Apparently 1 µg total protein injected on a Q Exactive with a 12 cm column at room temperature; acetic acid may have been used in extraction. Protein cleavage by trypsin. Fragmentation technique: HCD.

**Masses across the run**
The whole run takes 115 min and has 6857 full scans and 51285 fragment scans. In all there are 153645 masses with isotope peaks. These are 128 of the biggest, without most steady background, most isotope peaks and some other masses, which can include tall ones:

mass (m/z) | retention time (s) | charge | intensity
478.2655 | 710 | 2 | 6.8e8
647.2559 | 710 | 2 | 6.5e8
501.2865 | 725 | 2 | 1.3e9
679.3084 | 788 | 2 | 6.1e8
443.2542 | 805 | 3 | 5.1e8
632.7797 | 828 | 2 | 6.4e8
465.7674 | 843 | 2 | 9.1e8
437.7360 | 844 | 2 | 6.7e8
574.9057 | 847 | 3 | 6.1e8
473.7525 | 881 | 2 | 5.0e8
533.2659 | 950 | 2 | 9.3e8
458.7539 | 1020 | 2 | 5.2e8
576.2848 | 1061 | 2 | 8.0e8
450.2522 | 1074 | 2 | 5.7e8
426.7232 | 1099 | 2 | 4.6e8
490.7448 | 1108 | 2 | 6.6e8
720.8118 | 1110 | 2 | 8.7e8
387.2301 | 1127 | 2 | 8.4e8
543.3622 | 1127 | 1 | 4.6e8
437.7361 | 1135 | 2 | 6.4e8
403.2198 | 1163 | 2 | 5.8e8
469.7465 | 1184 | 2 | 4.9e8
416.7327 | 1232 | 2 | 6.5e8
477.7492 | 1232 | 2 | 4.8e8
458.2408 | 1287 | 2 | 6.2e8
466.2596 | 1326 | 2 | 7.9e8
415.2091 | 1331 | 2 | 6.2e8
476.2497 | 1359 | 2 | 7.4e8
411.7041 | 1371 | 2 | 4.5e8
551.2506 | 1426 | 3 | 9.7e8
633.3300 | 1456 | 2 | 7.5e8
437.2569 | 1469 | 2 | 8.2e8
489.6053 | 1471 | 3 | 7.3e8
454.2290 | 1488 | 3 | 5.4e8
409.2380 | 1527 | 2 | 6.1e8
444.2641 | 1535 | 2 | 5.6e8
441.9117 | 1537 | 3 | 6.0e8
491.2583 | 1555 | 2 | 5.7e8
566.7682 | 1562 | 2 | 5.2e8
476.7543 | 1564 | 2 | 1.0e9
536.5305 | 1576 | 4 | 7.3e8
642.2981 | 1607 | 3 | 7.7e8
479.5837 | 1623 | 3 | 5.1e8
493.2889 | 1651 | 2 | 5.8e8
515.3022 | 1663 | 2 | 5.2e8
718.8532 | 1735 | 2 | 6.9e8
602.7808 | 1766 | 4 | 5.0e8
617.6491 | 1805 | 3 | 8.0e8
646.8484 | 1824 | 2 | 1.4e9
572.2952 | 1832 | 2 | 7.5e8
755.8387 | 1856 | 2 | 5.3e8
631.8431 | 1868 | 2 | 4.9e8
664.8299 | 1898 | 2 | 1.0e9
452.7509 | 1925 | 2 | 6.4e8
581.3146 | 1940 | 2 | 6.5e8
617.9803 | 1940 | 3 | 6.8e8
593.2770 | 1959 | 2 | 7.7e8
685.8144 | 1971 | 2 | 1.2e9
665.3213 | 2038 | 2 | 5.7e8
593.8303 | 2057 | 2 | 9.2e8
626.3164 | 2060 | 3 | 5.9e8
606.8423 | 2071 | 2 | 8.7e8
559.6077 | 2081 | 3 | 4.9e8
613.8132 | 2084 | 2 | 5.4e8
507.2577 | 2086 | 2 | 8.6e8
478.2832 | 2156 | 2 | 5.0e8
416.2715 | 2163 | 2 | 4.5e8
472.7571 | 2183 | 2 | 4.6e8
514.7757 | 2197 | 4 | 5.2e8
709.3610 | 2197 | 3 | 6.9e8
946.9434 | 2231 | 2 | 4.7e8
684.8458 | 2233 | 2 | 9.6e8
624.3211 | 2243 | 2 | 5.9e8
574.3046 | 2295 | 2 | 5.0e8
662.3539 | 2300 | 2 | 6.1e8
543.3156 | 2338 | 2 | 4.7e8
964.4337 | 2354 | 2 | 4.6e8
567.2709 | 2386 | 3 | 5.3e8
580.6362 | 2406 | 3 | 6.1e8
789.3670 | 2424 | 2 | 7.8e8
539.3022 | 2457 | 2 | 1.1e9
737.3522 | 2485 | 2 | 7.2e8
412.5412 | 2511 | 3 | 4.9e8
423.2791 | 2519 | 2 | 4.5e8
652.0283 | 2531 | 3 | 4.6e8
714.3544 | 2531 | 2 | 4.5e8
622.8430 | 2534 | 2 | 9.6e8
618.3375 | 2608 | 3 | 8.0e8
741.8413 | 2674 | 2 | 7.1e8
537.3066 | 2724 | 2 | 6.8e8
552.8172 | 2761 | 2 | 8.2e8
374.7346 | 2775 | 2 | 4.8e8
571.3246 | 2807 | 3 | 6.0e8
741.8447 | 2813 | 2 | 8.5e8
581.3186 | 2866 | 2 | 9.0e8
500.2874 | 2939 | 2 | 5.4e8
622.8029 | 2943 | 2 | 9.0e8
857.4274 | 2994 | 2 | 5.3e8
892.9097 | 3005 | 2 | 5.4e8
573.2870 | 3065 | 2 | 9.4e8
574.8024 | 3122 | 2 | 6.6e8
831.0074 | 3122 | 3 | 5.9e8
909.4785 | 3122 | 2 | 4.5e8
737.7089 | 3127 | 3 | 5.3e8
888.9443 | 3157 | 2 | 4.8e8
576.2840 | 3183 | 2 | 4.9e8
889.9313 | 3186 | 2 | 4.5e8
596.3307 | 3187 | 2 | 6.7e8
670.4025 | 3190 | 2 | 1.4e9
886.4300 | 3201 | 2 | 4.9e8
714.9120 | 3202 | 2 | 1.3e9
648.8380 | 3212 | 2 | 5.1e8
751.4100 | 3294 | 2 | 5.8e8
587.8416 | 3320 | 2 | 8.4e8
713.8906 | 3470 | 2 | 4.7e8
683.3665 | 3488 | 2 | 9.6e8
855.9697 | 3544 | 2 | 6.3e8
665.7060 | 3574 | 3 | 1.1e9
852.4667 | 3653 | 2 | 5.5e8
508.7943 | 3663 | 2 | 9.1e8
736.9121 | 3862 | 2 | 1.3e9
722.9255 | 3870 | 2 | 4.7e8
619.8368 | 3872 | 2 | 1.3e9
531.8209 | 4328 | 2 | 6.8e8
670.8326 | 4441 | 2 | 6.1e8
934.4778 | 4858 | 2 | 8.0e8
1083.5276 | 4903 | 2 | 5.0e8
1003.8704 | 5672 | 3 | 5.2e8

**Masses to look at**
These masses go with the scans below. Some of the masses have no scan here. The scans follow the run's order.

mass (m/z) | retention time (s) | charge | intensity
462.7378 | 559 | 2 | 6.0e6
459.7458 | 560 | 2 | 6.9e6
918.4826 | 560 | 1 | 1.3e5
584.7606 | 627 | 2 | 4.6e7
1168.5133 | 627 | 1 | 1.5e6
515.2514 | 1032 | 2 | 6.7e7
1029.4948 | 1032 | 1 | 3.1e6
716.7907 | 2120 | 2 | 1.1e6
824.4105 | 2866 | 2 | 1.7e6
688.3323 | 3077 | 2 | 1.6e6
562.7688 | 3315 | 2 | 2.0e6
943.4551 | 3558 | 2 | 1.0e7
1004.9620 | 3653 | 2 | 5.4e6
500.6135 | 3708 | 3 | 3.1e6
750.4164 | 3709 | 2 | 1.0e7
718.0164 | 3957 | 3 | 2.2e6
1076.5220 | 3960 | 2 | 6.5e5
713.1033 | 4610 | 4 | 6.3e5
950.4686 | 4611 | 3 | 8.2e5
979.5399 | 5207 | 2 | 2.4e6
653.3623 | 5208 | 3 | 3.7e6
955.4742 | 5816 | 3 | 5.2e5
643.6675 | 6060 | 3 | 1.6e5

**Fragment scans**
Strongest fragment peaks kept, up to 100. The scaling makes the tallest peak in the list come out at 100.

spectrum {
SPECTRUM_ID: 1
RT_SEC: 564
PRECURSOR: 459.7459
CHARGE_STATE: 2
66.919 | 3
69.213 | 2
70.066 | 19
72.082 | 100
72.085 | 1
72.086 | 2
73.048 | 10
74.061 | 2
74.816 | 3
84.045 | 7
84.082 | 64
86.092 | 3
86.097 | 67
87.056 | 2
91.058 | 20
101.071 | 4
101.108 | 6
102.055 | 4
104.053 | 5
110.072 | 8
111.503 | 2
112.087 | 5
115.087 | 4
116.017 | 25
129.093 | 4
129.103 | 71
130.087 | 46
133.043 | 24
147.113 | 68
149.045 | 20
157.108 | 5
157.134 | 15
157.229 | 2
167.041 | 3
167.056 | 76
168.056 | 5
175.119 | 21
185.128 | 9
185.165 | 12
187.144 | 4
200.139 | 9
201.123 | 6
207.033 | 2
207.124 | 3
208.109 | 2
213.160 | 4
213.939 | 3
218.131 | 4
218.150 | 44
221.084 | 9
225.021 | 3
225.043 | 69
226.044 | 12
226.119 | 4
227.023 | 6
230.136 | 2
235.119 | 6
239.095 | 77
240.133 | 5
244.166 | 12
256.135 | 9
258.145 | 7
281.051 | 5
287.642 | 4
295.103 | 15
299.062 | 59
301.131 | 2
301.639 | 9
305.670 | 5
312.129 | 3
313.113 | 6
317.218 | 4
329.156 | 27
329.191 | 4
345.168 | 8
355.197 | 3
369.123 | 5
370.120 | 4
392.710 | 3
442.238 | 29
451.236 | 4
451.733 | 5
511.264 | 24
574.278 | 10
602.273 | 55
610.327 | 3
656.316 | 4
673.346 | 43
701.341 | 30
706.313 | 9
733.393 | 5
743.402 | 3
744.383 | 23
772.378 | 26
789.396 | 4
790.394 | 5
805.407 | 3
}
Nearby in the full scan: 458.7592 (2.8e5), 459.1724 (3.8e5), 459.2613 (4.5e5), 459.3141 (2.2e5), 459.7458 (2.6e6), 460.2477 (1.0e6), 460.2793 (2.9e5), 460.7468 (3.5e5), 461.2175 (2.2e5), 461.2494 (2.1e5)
Marked peaks:
mz,ion
147.113,y1
218.150,y2
317.218,y3
329.156,b3
442.238,b4
602.273,b5
301.639,b5^2+
701.341,b6
772.378,b7
129.103,y1-H2O
130.087,y1-NH3
200.139,y2-H2O
201.123,y2-NH3
312.129,b3-NH3
574.278,a5
673.346,a6
744.383,a7
451.236,precursor-NH3^2+
72.082,immonium V
84.082,immonium K-NH3
86.097,immonium L/I
101.108,immonium K
112.087,immonium R-NH3
133.043,immonium C(cam)
451.733,precursor-NH3^2+ 13C
Peptide: RGDLC[+57.0215]VAK
Match probability: 0.98
Runners-up: none in contention

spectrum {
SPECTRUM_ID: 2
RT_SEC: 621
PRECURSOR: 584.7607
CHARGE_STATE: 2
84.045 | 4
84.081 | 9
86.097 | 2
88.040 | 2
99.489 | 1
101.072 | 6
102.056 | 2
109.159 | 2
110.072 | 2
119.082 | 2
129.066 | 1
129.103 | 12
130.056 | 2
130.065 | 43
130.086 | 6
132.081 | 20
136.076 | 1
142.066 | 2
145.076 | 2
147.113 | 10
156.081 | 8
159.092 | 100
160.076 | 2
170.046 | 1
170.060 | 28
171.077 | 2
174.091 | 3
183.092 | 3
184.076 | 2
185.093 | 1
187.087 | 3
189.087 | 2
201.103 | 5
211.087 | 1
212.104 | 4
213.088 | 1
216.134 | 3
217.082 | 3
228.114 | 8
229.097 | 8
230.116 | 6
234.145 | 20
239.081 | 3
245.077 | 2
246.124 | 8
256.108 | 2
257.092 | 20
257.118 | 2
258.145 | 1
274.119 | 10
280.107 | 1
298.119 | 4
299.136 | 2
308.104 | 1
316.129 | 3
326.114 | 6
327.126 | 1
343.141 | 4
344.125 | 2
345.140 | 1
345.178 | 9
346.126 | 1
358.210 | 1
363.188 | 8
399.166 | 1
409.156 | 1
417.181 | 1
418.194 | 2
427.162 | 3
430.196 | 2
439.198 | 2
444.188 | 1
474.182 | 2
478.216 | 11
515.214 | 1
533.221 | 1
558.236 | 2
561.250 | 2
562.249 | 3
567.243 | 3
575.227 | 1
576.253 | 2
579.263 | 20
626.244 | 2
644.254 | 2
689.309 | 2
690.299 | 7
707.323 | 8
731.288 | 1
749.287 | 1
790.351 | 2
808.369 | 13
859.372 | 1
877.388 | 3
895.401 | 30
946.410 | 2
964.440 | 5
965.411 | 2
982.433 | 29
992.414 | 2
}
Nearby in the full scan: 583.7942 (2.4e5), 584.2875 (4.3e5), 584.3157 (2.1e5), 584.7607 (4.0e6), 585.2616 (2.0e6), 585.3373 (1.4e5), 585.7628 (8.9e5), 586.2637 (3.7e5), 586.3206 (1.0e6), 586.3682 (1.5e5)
Marked peaks:
mz,ion
147.113,y1
234.145,y2
363.188,y3
478.216,y4
579.263,y5
707.323,y6
808.369,y7
895.401,y8
982.433,y9
274.119,b2
129.103,y1-H2O
130.086,y1-NH3
216.134,y2-H2O
345.178,y3-H2O
561.250,y5-H2O
689.309,y6-H2O
690.299,y6-NH3
790.351,y7-H2O
877.388,y8-H2O
439.198,y8-H2O^2+
965.411,y9-NH3
256.108,b2-H2O
343.141,b3-H2O
444.188,b4-H2O
246.124,a2
576.253,precursor-NH3^2+
171.077,int ST-H2O
189.087,int ST
212.104,int TQ-H2O
217.082,int TD
230.116,int TQ
245.077,int DE
345.140,int QTD
346.126,int TDE
418.194,int STQT
474.182,int QTDE
84.045,immonium E-H2O
84.081,immonium K-NH3
88.040,immonium D
101.072,immonium Q
102.056,immonium E
159.092,immonium W
Peptide: WSSTQTDESK
Match probability: 0.99
Runners-up: none in contention

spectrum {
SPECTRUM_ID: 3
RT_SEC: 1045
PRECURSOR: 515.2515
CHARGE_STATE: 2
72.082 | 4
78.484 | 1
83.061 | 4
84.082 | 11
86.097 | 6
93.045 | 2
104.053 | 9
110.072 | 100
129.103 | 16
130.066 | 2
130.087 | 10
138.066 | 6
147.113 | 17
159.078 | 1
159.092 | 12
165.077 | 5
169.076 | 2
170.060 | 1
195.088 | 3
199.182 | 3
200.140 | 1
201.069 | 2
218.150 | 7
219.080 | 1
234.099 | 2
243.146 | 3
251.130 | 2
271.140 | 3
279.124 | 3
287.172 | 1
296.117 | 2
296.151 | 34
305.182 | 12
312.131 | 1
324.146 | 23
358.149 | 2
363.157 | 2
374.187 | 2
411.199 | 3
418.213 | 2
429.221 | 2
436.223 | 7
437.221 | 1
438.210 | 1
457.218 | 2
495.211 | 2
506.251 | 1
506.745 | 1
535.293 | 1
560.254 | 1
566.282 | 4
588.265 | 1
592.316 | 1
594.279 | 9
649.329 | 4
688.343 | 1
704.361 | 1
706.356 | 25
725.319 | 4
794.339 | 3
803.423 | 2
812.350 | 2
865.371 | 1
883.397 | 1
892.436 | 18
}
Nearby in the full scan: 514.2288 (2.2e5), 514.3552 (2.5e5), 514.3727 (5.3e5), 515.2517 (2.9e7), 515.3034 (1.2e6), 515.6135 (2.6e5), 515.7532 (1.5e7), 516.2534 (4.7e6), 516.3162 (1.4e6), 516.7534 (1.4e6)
Marked peaks:
mz,ion
147.113,y1
218.150,y2
305.182,y3
436.223,y4
535.293,y5
592.316,y6
649.329,y7
706.356,y8
892.436,y9
324.146,b2
495.211,b5
594.279,b6
725.319,b7
812.350,b8
883.397,b9
129.103,y1-H2O
130.087,y1-NH3
200.140,y2-H2O
287.172,y3-H2O
418.213,y4-H2O
688.343,y8-H2O
438.210,y9-NH3^2+
794.339,b8-H2O
865.371,b9-H2O
296.151,a2
566.282,a6
506.251,precursor-H2O^2+
159.078,int SA
201.069,int MS-H2O
219.080,int MS
271.140,int GGGV
358.149,int WGGG
72.082,immonium V
84.082,immonium K-NH3
104.053,immonium M
110.072,immonium H
159.092,immonium W
Peptide: HWGGGVMSAK
Match probability: 0.99
Runners-up: none in contention

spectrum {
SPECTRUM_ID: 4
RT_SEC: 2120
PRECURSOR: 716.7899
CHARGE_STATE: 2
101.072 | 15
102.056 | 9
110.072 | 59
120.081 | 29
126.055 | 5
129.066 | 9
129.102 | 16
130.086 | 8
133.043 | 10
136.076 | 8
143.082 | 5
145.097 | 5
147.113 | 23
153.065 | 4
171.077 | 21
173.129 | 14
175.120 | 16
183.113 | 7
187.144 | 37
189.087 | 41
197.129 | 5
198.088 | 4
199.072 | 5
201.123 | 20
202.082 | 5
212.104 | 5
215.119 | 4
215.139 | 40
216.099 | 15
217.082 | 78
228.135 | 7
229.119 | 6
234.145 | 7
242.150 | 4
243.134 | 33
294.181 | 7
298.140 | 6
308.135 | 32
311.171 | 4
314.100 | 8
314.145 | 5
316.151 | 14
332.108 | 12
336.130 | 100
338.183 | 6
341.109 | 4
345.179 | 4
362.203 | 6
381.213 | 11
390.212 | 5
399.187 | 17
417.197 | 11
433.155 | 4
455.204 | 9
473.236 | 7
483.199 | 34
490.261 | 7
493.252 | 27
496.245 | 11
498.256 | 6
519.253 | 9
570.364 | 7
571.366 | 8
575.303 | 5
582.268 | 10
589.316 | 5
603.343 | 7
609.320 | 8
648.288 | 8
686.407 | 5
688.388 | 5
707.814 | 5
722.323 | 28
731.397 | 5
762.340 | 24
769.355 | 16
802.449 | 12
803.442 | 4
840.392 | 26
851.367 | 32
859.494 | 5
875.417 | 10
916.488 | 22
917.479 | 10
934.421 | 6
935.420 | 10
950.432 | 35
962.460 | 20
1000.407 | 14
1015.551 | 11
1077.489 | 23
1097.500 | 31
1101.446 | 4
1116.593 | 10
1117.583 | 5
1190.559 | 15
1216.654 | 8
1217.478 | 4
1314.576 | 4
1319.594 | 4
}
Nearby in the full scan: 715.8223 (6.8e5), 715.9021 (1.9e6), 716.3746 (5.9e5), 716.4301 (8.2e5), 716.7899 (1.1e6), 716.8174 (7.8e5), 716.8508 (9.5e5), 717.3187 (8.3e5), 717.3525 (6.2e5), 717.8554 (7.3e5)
Marked peaks:
mz,ion
147.113,y1
294.181,y2
381.213,y3
496.245,y4
609.320,y5
769.355,y6
840.392,y7
217.082,b2
332.108,b3
433.155,b4
129.102,y1-H2O
130.086,y1-NH3
199.072,b2-H2O
314.100,b3-H2O
189.087,a2
120.081,immonium F
133.043,immonium C(cam)
Peptide: TDDTC[+57.0215]AC[+57.0215]LDSFK
Match probability: 0.99
Runners-up: none in contention
Likely also present: SEVTVNAQLQQSK, charge 2, m/z 716.38; its peaks: y2 234.145, b3 316.151, y3 362.203, b4 417.197, y4 490.261, y5 603.343, y8 916.488, y9 1015.551, y10 1116.593

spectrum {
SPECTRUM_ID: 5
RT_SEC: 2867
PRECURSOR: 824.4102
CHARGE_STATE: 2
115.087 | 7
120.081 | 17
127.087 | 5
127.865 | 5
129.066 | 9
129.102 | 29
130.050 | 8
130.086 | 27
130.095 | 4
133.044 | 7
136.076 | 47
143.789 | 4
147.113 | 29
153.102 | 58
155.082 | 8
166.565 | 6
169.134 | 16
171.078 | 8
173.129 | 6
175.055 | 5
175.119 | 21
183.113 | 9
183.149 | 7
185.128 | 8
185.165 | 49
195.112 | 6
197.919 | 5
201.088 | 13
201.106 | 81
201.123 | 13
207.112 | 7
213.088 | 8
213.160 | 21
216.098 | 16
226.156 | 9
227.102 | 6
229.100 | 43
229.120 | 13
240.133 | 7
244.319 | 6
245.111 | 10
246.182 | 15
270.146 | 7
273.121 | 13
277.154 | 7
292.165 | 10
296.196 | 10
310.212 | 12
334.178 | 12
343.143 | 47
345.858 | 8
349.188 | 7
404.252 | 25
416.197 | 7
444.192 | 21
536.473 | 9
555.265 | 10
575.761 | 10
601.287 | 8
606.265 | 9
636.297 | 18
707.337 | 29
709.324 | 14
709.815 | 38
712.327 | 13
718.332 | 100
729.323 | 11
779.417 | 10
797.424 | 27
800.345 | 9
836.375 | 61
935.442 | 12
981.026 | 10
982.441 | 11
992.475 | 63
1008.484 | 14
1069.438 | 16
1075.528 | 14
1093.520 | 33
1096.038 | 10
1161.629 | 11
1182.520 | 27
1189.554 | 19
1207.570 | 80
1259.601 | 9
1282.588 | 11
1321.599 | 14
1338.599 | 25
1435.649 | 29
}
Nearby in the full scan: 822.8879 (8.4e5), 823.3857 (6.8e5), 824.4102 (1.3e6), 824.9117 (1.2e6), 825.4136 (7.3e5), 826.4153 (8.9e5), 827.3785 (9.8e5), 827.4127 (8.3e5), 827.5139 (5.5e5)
Marked peaks:
mz,ion
147.113,y1
246.182,y2
404.252,y4
636.297,y6
707.337,y7
836.375,y8
935.442,y9
992.475,y10
1093.520,y11
1207.570,y12
1338.599,y13
1435.649,y14
718.332,y14^2+
213.160,b2
310.212,b3
129.102,y1-H2O
130.086,y1-NH3
1075.528,y11-H2O
1189.554,y12-H2O
1321.599,y13-NH3
709.324,y14-H2O^2+
709.815,y14-NH3^2+
185.165,a2
175.055,int AC
201.088,int EA
201.106,int PM-CO
201.123,int VE-CO
216.098,int NT
229.100,int PM
229.120,int VE
273.121,int NTG
343.143,int PMN
444.192,int PMNT
Peptide: VLPMNTGVEACESAVK
Match probability: 0.99
Runners-up: none in contention

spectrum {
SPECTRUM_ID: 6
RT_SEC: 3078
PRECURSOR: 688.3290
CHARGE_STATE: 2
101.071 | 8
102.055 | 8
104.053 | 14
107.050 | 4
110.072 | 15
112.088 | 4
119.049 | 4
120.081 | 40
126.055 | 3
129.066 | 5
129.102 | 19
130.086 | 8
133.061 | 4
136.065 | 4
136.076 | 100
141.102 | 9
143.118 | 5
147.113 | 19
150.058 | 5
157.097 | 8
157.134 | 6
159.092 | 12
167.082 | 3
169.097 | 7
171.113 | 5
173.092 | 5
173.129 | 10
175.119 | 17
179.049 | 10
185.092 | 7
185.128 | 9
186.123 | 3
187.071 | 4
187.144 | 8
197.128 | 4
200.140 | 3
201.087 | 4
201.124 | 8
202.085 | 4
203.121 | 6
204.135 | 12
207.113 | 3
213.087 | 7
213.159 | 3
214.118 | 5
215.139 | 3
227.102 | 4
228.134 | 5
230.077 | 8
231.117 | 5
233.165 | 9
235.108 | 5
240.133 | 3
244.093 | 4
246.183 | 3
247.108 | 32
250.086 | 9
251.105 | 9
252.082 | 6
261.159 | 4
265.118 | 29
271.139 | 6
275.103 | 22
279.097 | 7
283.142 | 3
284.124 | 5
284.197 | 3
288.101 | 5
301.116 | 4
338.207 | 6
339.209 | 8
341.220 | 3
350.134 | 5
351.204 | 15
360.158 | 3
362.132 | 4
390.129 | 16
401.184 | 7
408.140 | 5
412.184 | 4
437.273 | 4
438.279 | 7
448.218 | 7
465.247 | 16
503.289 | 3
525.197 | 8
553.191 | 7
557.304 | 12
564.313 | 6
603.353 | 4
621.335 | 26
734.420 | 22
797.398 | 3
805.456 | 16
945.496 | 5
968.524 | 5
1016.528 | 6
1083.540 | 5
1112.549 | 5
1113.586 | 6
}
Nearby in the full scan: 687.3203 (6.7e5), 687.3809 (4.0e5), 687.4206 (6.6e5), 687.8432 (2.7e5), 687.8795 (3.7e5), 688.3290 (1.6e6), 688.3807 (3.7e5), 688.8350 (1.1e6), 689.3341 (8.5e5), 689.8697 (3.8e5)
Marked peaks:
mz,ion
147.113,y1
204.135,y2
351.204,y3
465.247,y4
564.313,y5
621.335,y6
734.420,y7
805.456,y8
968.524,y9
1083.540,y10
408.140,b3
129.102,y1-H2O
130.086,y1-NH3
186.123,y2-H2O
448.218,y4-NH3
275.103,b2-H2O
390.129,b3-H2O
553.191,b4-H2O
102.055,a1
265.118,a2
143.118,int LG-CO
157.097,int GV
157.134,int AL-CO
171.113,int LG
185.128,int AL
207.113,int YA-CO
214.118,int VN
235.108,int YA
251.105,int YD-CO
271.139,int GVN
279.097,int YD
341.220,int ALGV
350.134,int DYA
120.081,immonium F
136.076,immonium Y
Peptide: EYDYALGVNFGK
Match probability: 0.99
Runners-up: none in contention

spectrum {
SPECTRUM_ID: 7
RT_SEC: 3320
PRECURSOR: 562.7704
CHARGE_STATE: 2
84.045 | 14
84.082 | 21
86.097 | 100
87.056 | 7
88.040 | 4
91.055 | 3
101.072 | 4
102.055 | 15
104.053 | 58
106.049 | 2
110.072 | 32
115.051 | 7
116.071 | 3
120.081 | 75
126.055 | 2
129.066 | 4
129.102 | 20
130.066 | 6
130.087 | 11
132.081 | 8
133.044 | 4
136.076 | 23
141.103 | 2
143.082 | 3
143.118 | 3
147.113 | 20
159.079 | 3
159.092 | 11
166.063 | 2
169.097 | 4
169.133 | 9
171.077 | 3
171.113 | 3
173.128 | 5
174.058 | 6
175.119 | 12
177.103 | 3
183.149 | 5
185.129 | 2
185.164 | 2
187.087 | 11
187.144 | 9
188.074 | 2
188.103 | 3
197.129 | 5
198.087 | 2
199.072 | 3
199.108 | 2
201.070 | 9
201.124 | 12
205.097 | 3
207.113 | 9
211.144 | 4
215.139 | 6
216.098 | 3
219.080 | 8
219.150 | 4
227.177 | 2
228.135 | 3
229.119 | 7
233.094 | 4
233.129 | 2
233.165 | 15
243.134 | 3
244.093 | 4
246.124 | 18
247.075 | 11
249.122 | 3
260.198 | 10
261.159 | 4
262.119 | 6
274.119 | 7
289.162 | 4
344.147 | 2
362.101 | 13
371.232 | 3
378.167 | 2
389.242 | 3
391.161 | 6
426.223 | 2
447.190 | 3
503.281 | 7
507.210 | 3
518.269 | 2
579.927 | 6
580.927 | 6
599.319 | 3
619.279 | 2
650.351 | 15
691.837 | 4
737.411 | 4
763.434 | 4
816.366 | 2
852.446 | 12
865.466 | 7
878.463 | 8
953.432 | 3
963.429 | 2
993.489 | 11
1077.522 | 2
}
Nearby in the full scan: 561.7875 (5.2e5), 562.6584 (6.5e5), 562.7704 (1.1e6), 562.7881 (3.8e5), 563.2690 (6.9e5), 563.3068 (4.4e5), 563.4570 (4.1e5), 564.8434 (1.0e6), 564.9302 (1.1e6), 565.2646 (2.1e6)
Marked peaks:
mz,ion
147.113,y1
260.198,y2
389.242,y3
503.281,y4
650.351,y5
763.434,y6
878.463,y7
993.489,y8
247.075,b2
362.101,b3
129.102,y1-H2O
130.087,y1-NH3
371.232,y3-H2O
219.080,a2
201.124,int DI-CO
215.139,int EL-CO
216.098,int NE-CO
229.119,int DI
233.165,int IF-CO
243.134,int EL
244.093,int NE
261.159,int IF
262.119,int FN
344.147,int DDI
391.161,int FNE
84.045,immonium E-H2O
84.082,immonium K-NH3
86.097,immonium L/I
87.056,immonium N
88.040,immonium D
102.055,immonium E
104.053,immonium M
120.081,immonium F
Peptide: MDDIFNELK
Match probability: 0.99
Runners-up: none in contention

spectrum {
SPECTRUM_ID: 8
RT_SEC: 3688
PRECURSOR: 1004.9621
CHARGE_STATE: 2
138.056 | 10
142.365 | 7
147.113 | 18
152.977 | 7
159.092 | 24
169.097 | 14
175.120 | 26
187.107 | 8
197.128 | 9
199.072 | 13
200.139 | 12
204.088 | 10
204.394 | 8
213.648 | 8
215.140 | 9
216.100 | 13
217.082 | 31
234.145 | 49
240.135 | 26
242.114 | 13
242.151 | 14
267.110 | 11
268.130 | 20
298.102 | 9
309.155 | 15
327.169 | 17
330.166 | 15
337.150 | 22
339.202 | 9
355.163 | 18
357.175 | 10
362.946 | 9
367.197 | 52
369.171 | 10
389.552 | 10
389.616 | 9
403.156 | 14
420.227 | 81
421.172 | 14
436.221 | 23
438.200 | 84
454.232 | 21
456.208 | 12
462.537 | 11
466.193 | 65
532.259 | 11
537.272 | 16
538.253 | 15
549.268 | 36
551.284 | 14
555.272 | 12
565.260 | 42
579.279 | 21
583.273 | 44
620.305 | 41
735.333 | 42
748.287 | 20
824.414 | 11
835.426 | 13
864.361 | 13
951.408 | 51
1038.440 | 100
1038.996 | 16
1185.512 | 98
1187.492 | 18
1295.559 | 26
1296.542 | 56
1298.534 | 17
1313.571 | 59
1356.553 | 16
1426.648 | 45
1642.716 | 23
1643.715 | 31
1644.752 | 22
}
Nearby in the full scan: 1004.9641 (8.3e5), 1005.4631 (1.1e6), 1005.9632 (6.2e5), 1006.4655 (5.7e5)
Marked peaks:
mz,ion
147.113,y1
234.145,y2
420.227,y3
549.268,y4
620.305,y5
735.333,y6
951.408,y8
1038.440,y9
1185.512,y10
1313.571,y11
1426.648,y12
1642.716,y14
268.130,b3
367.197,b4
454.232,b5
583.273,b6
824.414,b8
1295.559,y11-H2O
1296.542,y11-NH3
436.221,b5-H2O
565.260,b6-H2O
240.135,a3
339.202,a4
169.097,int VS-H2O
187.107,int VS
199.072,int SE-H2O
217.082,int SE
242.151,int IQ
330.166,int SEI
159.092,immonium W
1643.715,y14 13C
Peptide: N[-17.0265]GLVSEIQFSSEDAEWSK
Match probability: 0.70
Runners-up: other (confidence 0.30)

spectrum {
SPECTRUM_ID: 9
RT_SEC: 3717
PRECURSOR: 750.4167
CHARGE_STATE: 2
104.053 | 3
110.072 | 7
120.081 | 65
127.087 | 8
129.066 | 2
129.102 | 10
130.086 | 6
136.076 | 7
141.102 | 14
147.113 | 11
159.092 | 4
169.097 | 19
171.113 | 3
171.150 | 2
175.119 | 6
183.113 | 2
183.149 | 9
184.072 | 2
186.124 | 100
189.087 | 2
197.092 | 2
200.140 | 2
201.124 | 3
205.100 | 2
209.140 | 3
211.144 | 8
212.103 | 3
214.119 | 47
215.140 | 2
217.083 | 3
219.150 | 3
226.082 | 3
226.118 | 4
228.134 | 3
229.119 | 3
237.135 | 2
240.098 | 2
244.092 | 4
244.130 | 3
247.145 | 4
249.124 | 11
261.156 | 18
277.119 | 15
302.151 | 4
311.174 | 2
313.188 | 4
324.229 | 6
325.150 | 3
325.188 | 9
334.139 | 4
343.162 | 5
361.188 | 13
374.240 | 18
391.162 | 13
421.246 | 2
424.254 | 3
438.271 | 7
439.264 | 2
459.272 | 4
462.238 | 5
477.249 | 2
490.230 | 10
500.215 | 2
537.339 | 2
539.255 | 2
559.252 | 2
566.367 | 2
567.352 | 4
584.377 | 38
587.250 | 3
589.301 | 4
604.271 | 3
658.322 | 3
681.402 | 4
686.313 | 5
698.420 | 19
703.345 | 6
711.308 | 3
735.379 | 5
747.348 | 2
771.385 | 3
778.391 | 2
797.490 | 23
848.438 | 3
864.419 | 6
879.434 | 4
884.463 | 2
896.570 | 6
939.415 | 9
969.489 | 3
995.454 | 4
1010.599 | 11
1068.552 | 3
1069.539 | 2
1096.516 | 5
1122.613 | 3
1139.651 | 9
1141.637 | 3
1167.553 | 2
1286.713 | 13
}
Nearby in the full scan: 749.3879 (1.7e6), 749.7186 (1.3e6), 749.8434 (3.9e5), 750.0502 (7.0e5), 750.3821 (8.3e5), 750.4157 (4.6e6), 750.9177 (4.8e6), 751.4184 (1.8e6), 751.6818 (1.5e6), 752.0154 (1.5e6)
Marked peaks:
mz,ion
147.113,y1
261.156,y2
374.240,y3
584.377,y5
698.420,y6
797.490,y7
1010.599,y9
1139.651,y10
1286.713,y11
214.119,b2
361.188,b3
490.230,b4
604.271,b5
703.345,b6
129.102,y1-H2O
130.086,y1-NH3
244.130,y2-NH3
567.352,y5-NH3
1122.613,y10-NH3
197.092,b2-NH3
587.250,b5-NH3
686.313,b6-NH3
186.124,a2
462.238,a4
183.149,int PI-CO
200.140,int LN-CO
211.144,int PI
212.103,int NP
219.150,int VF-CO
226.082,int EN-H2O
228.134,int LN
244.092,int EN
247.145,int VF
249.124,int FE-CO
277.119,int FE
311.174,int VNP
313.188,int NVV
324.229,int PIL
325.150,int ENV-H2O
325.188,int NPI
343.162,int ENV
391.162,int FEN
424.254,int VNPI
438.271,int NPIL
120.081,immonium F
Peptide: NVFENVVNPILNK
Match probability: 0.99
Runners-up: none in contention

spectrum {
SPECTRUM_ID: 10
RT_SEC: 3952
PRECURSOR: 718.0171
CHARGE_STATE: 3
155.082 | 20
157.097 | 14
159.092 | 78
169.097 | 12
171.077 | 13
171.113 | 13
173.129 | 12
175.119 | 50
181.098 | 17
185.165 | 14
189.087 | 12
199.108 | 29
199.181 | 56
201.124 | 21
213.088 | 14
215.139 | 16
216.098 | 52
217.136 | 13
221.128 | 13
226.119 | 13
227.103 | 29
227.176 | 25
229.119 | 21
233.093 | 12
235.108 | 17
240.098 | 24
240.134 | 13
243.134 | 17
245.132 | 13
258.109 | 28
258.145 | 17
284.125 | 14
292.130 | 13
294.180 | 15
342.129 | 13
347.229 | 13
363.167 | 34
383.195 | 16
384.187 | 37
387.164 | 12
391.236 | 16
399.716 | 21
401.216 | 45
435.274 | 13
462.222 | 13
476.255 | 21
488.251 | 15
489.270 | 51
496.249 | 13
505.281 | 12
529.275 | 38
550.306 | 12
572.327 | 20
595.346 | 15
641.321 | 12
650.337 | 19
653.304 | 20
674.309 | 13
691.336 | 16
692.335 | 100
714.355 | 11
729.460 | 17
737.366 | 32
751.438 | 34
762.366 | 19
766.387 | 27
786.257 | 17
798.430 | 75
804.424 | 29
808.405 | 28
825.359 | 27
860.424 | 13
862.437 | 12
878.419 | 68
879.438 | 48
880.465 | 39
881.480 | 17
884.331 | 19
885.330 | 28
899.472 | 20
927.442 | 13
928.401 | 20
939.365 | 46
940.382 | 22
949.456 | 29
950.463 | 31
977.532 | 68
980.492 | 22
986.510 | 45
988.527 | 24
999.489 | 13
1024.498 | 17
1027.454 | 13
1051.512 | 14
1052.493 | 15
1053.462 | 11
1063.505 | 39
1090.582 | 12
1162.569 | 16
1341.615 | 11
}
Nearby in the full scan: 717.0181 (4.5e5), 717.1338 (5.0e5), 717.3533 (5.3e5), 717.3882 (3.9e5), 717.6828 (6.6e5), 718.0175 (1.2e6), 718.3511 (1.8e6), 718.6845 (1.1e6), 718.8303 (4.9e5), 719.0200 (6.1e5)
Marked peaks:
mz,ion
175.119,y1
401.216,y3
529.275,y4
692.335,y5
878.419,y6
949.456,y7
1063.505,y8
1162.569,y9
216.098,b2
363.167,b3
476.255,b4
384.187,y3-NH3
159.092,immonium W
950.463,y7 13C
Peptide: TNFLQSPAMVNAWYQPER
Match probability: 0.99
Runners-up: none in contention

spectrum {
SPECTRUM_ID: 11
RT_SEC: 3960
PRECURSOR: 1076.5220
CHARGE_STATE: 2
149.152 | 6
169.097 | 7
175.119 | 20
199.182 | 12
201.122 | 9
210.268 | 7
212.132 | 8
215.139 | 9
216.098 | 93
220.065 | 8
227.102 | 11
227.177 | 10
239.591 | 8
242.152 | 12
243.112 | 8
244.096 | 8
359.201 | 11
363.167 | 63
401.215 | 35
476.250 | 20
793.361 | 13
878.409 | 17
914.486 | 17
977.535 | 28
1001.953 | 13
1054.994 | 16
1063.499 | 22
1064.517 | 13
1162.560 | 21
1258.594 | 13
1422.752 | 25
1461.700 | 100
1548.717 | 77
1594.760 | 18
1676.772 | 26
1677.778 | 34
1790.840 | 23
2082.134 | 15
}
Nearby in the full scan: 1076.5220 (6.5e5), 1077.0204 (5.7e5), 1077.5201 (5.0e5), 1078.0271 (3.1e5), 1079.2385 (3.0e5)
Same neutral mass as scan 10, in a different charge state and at about the same time. Shared peaks include that scan's b2, b3, b4, y1, y3, y6, y8 and y9.
Marked peaks:
mz,ion
175.119,y1
401.215,y3
878.409,y6
1063.499,y8
1162.560,y9
1461.700,y12
1548.717,y13
1676.772,y14
216.098,b2
363.167,b3
476.250,b4
169.097,int PA
227.102,int PE
242.152,int LQ
1677.778,y14 13C
Peptide: TNFLQSPAMVNAWYQPER
Match probability: 0.99
Runners-up: none in contention

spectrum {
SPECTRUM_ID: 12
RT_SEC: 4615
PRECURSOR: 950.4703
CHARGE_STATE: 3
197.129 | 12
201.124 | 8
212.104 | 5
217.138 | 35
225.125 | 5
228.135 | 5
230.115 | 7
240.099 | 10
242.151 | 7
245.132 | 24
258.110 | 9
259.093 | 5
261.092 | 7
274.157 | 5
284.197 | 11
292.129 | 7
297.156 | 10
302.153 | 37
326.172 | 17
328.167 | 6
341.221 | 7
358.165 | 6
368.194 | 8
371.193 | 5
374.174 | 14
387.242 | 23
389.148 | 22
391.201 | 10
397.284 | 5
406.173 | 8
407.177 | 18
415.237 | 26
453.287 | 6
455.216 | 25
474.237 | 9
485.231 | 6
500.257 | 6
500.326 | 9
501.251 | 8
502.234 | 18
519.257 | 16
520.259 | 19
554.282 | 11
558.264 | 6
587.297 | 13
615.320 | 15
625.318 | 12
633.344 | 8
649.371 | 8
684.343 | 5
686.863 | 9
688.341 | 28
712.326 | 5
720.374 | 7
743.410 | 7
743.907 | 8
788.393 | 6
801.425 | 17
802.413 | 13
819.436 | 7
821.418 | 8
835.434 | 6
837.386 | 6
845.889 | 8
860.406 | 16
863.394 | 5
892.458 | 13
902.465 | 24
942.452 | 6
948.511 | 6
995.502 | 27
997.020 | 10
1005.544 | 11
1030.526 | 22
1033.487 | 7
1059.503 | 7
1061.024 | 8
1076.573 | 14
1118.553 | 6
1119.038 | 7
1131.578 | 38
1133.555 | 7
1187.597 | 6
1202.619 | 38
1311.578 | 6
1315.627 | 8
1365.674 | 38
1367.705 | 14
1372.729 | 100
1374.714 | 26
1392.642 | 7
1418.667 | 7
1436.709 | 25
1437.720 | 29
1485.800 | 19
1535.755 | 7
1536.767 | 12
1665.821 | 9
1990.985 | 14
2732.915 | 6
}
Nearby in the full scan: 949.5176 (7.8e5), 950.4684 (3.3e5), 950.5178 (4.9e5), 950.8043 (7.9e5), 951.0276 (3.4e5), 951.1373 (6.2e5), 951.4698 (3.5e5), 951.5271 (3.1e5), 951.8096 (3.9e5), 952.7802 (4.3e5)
Marked peaks:
mz,ion
500.257,y4
587.297,y5
688.341,y6
801.425,y7
902.465,y8
1030.526,y9
1131.578,y10
1202.619,y11
1365.674,y12
1436.709,y13
995.502,y18^2+
1061.024,y19^2+
245.132,b2
374.174,b3
502.234,b4
615.320,b5
860.406,b7
712.326,b6-NH3
217.138,a2
474.237,a4
326.172,int PVE
328.167,int MPV
358.165,int VEE
371.193,int EQL
389.148,int MEQ
455.216,int PVEE
554.282,int PVEEV
625.318,int PVEEVA
1437.720,y13 13C
Peptide: IMEQLNMPVEEVAYATQTITSSTHR
Match probability: 0.99
Runners-up: none in contention
Likely also present: LMGILPAQALATTVMVDR, charge 2, m/z 950.52; its peaks: b3 302.153, b4 415.237, y4 520.259, y6 720.374, y7 821.418, y8 892.458, y9 1005.544, y10 1076.573, y13 1372.729

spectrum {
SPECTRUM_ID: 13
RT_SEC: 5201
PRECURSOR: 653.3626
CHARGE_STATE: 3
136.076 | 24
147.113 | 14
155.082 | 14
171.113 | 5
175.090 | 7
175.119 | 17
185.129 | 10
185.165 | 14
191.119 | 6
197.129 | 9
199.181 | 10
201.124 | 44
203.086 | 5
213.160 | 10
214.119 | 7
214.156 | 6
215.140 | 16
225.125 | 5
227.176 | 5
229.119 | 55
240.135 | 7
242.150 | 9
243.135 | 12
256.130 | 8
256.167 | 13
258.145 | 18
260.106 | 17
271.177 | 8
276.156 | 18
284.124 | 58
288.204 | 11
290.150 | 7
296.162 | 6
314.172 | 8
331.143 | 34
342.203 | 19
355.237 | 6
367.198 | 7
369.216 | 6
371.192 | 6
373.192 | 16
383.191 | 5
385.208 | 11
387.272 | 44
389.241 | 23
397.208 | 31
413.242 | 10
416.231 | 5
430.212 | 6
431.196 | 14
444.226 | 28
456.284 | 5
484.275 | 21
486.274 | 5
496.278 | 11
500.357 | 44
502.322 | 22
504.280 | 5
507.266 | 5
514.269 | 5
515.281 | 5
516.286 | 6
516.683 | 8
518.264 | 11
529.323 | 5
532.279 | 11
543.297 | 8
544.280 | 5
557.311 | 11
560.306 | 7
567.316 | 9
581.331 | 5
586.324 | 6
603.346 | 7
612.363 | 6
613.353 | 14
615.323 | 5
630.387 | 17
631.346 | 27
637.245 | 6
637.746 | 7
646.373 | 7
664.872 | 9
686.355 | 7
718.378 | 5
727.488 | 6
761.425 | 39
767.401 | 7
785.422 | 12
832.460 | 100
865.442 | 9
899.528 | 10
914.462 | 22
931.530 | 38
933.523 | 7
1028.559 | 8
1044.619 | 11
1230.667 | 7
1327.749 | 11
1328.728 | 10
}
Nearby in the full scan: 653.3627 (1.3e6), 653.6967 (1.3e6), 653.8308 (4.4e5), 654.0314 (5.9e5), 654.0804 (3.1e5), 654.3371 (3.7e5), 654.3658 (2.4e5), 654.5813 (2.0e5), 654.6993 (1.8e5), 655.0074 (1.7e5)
Marked peaks:
mz,ion
147.113,y1
276.156,y2
389.241,y3
502.322,y4
630.387,y5
761.425,y6
832.460,y7
931.530,y8
1044.619,y9
1230.667,y11
229.119,b2
342.203,b3
413.242,b4
484.275,b5
631.346,b6
785.422,b8
914.462,b9
258.145,y2-H2O
613.353,y5-NH3
201.124,a2
456.284,a5
256.167,int LAA
284.124,int PGE
290.150,int AAF
296.162,int ELA-H2O
314.172,int ELA
331.143,int AMQ
355.237,int QLI
373.192,int MQL
385.208,int ELAA
397.208,int PGEL
430.212,int VAMQ
431.196,int FPGE
444.226,int AMQL
486.274,int MQLI
496.278,int PGELV
567.316,int PGELVA
Peptide: VELAAFPGELVAMQLIEK
Match probability: 0.99
Runners-up: none in contention

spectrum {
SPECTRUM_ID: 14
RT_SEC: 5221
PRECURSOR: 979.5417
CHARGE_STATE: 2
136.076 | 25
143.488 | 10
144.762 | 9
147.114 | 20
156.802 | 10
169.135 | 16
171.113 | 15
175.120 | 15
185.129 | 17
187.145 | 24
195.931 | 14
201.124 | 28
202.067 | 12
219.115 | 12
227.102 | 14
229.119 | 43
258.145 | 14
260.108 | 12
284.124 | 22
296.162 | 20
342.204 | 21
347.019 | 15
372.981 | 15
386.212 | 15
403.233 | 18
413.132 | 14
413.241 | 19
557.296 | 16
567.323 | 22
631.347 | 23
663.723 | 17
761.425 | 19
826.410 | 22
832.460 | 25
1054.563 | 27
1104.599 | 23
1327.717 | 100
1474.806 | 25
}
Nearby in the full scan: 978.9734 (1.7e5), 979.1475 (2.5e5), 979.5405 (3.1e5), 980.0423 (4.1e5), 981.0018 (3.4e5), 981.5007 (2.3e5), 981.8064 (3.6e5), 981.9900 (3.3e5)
Same neutral mass as scan 13, at another charge and at about the same time. Shared peaks include that scan's b2, b3, b4, b6, y1, y6 and y7.
Marked peaks:
mz,ion
147.114,y1
761.425,y6
832.460,y7
1474.806,y13
229.119,b2
342.204,b3
413.241,b4
631.347,b6
258.145,y2-H2O
201.124,a2
171.113,int VA
185.129,int LA
219.115,int AF
260.108,int MQ
284.124,int PGE
403.233,int LAAF
Peptide: VELAAFPGELVAMQLIEK
Match probability: 0.90
Runners-up: none in contention

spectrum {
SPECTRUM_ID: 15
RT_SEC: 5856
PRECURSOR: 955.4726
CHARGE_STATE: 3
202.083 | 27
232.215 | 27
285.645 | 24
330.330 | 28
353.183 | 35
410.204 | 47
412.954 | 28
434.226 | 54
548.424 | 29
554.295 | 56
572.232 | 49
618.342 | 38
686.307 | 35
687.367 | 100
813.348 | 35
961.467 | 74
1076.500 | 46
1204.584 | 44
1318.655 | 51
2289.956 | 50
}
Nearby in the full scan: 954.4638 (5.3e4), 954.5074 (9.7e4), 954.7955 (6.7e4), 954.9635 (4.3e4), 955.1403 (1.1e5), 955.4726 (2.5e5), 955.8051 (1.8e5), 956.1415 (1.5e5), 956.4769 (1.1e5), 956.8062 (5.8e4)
Marked peaks: none made
Peptide: no confident match

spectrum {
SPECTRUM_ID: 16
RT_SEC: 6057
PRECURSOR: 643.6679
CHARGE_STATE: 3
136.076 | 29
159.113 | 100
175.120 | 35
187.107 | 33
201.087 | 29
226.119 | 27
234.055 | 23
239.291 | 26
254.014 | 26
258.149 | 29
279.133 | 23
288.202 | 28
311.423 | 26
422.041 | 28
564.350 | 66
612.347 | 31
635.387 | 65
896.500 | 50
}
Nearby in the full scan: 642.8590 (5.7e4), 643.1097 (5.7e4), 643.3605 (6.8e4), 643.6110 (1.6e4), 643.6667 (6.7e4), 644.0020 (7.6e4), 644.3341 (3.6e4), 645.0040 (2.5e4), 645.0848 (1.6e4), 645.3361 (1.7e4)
Marked peaks:
mz,ion
175.120,y1
288.202,y2
564.350,y4
635.387,y5
896.500,y7
187.107,b2
159.113,a2
201.087,int AE
136.076,immonium Y
Peptide: SVAEVMSSLENFAYLLR
Match probability: 0.90
Runners-up: none in contention

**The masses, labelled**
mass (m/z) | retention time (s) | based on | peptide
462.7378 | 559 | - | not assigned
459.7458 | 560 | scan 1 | RGDLC[+57.0215]VAK
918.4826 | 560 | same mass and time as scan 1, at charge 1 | RGDLC[+57.0215]VAK
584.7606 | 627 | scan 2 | WSSTQTDESK
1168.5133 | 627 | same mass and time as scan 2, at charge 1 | WSSTQTDESK
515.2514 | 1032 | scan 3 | HWGGGVMSAK
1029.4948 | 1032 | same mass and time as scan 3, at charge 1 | HWGGGVMSAK
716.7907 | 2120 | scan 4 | TDDTC[+57.0215]AC[+57.0215]LDSFK
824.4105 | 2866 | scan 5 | VLPMNTGVEACESAVK
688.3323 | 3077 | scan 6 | EYDYALGVNFGK
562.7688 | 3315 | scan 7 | MDDIFNELK
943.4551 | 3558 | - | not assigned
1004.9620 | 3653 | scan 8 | N[-17.0265]GLVSEIQFSSEDAEWSK (uncertain)
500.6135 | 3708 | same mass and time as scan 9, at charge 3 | NVFENVVNPILNK
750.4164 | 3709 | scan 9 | NVFENVVNPILNK
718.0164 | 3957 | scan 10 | TNFLQSPAMVNAWYQPER
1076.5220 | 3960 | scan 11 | TNFLQSPAMVNAWYQPER
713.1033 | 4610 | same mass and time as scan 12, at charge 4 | IMEQLNMPVEEVAYATQTITSSTHR
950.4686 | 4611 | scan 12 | IMEQLNMPVEEVAYATQTITSSTHR
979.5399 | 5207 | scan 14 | VELAAFPGELVAMQLIEK
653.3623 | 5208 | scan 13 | VELAAFPGELVAMQLIEK
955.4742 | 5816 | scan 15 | not assigned
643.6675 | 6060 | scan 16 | SVAEVMSSLENFAYLLR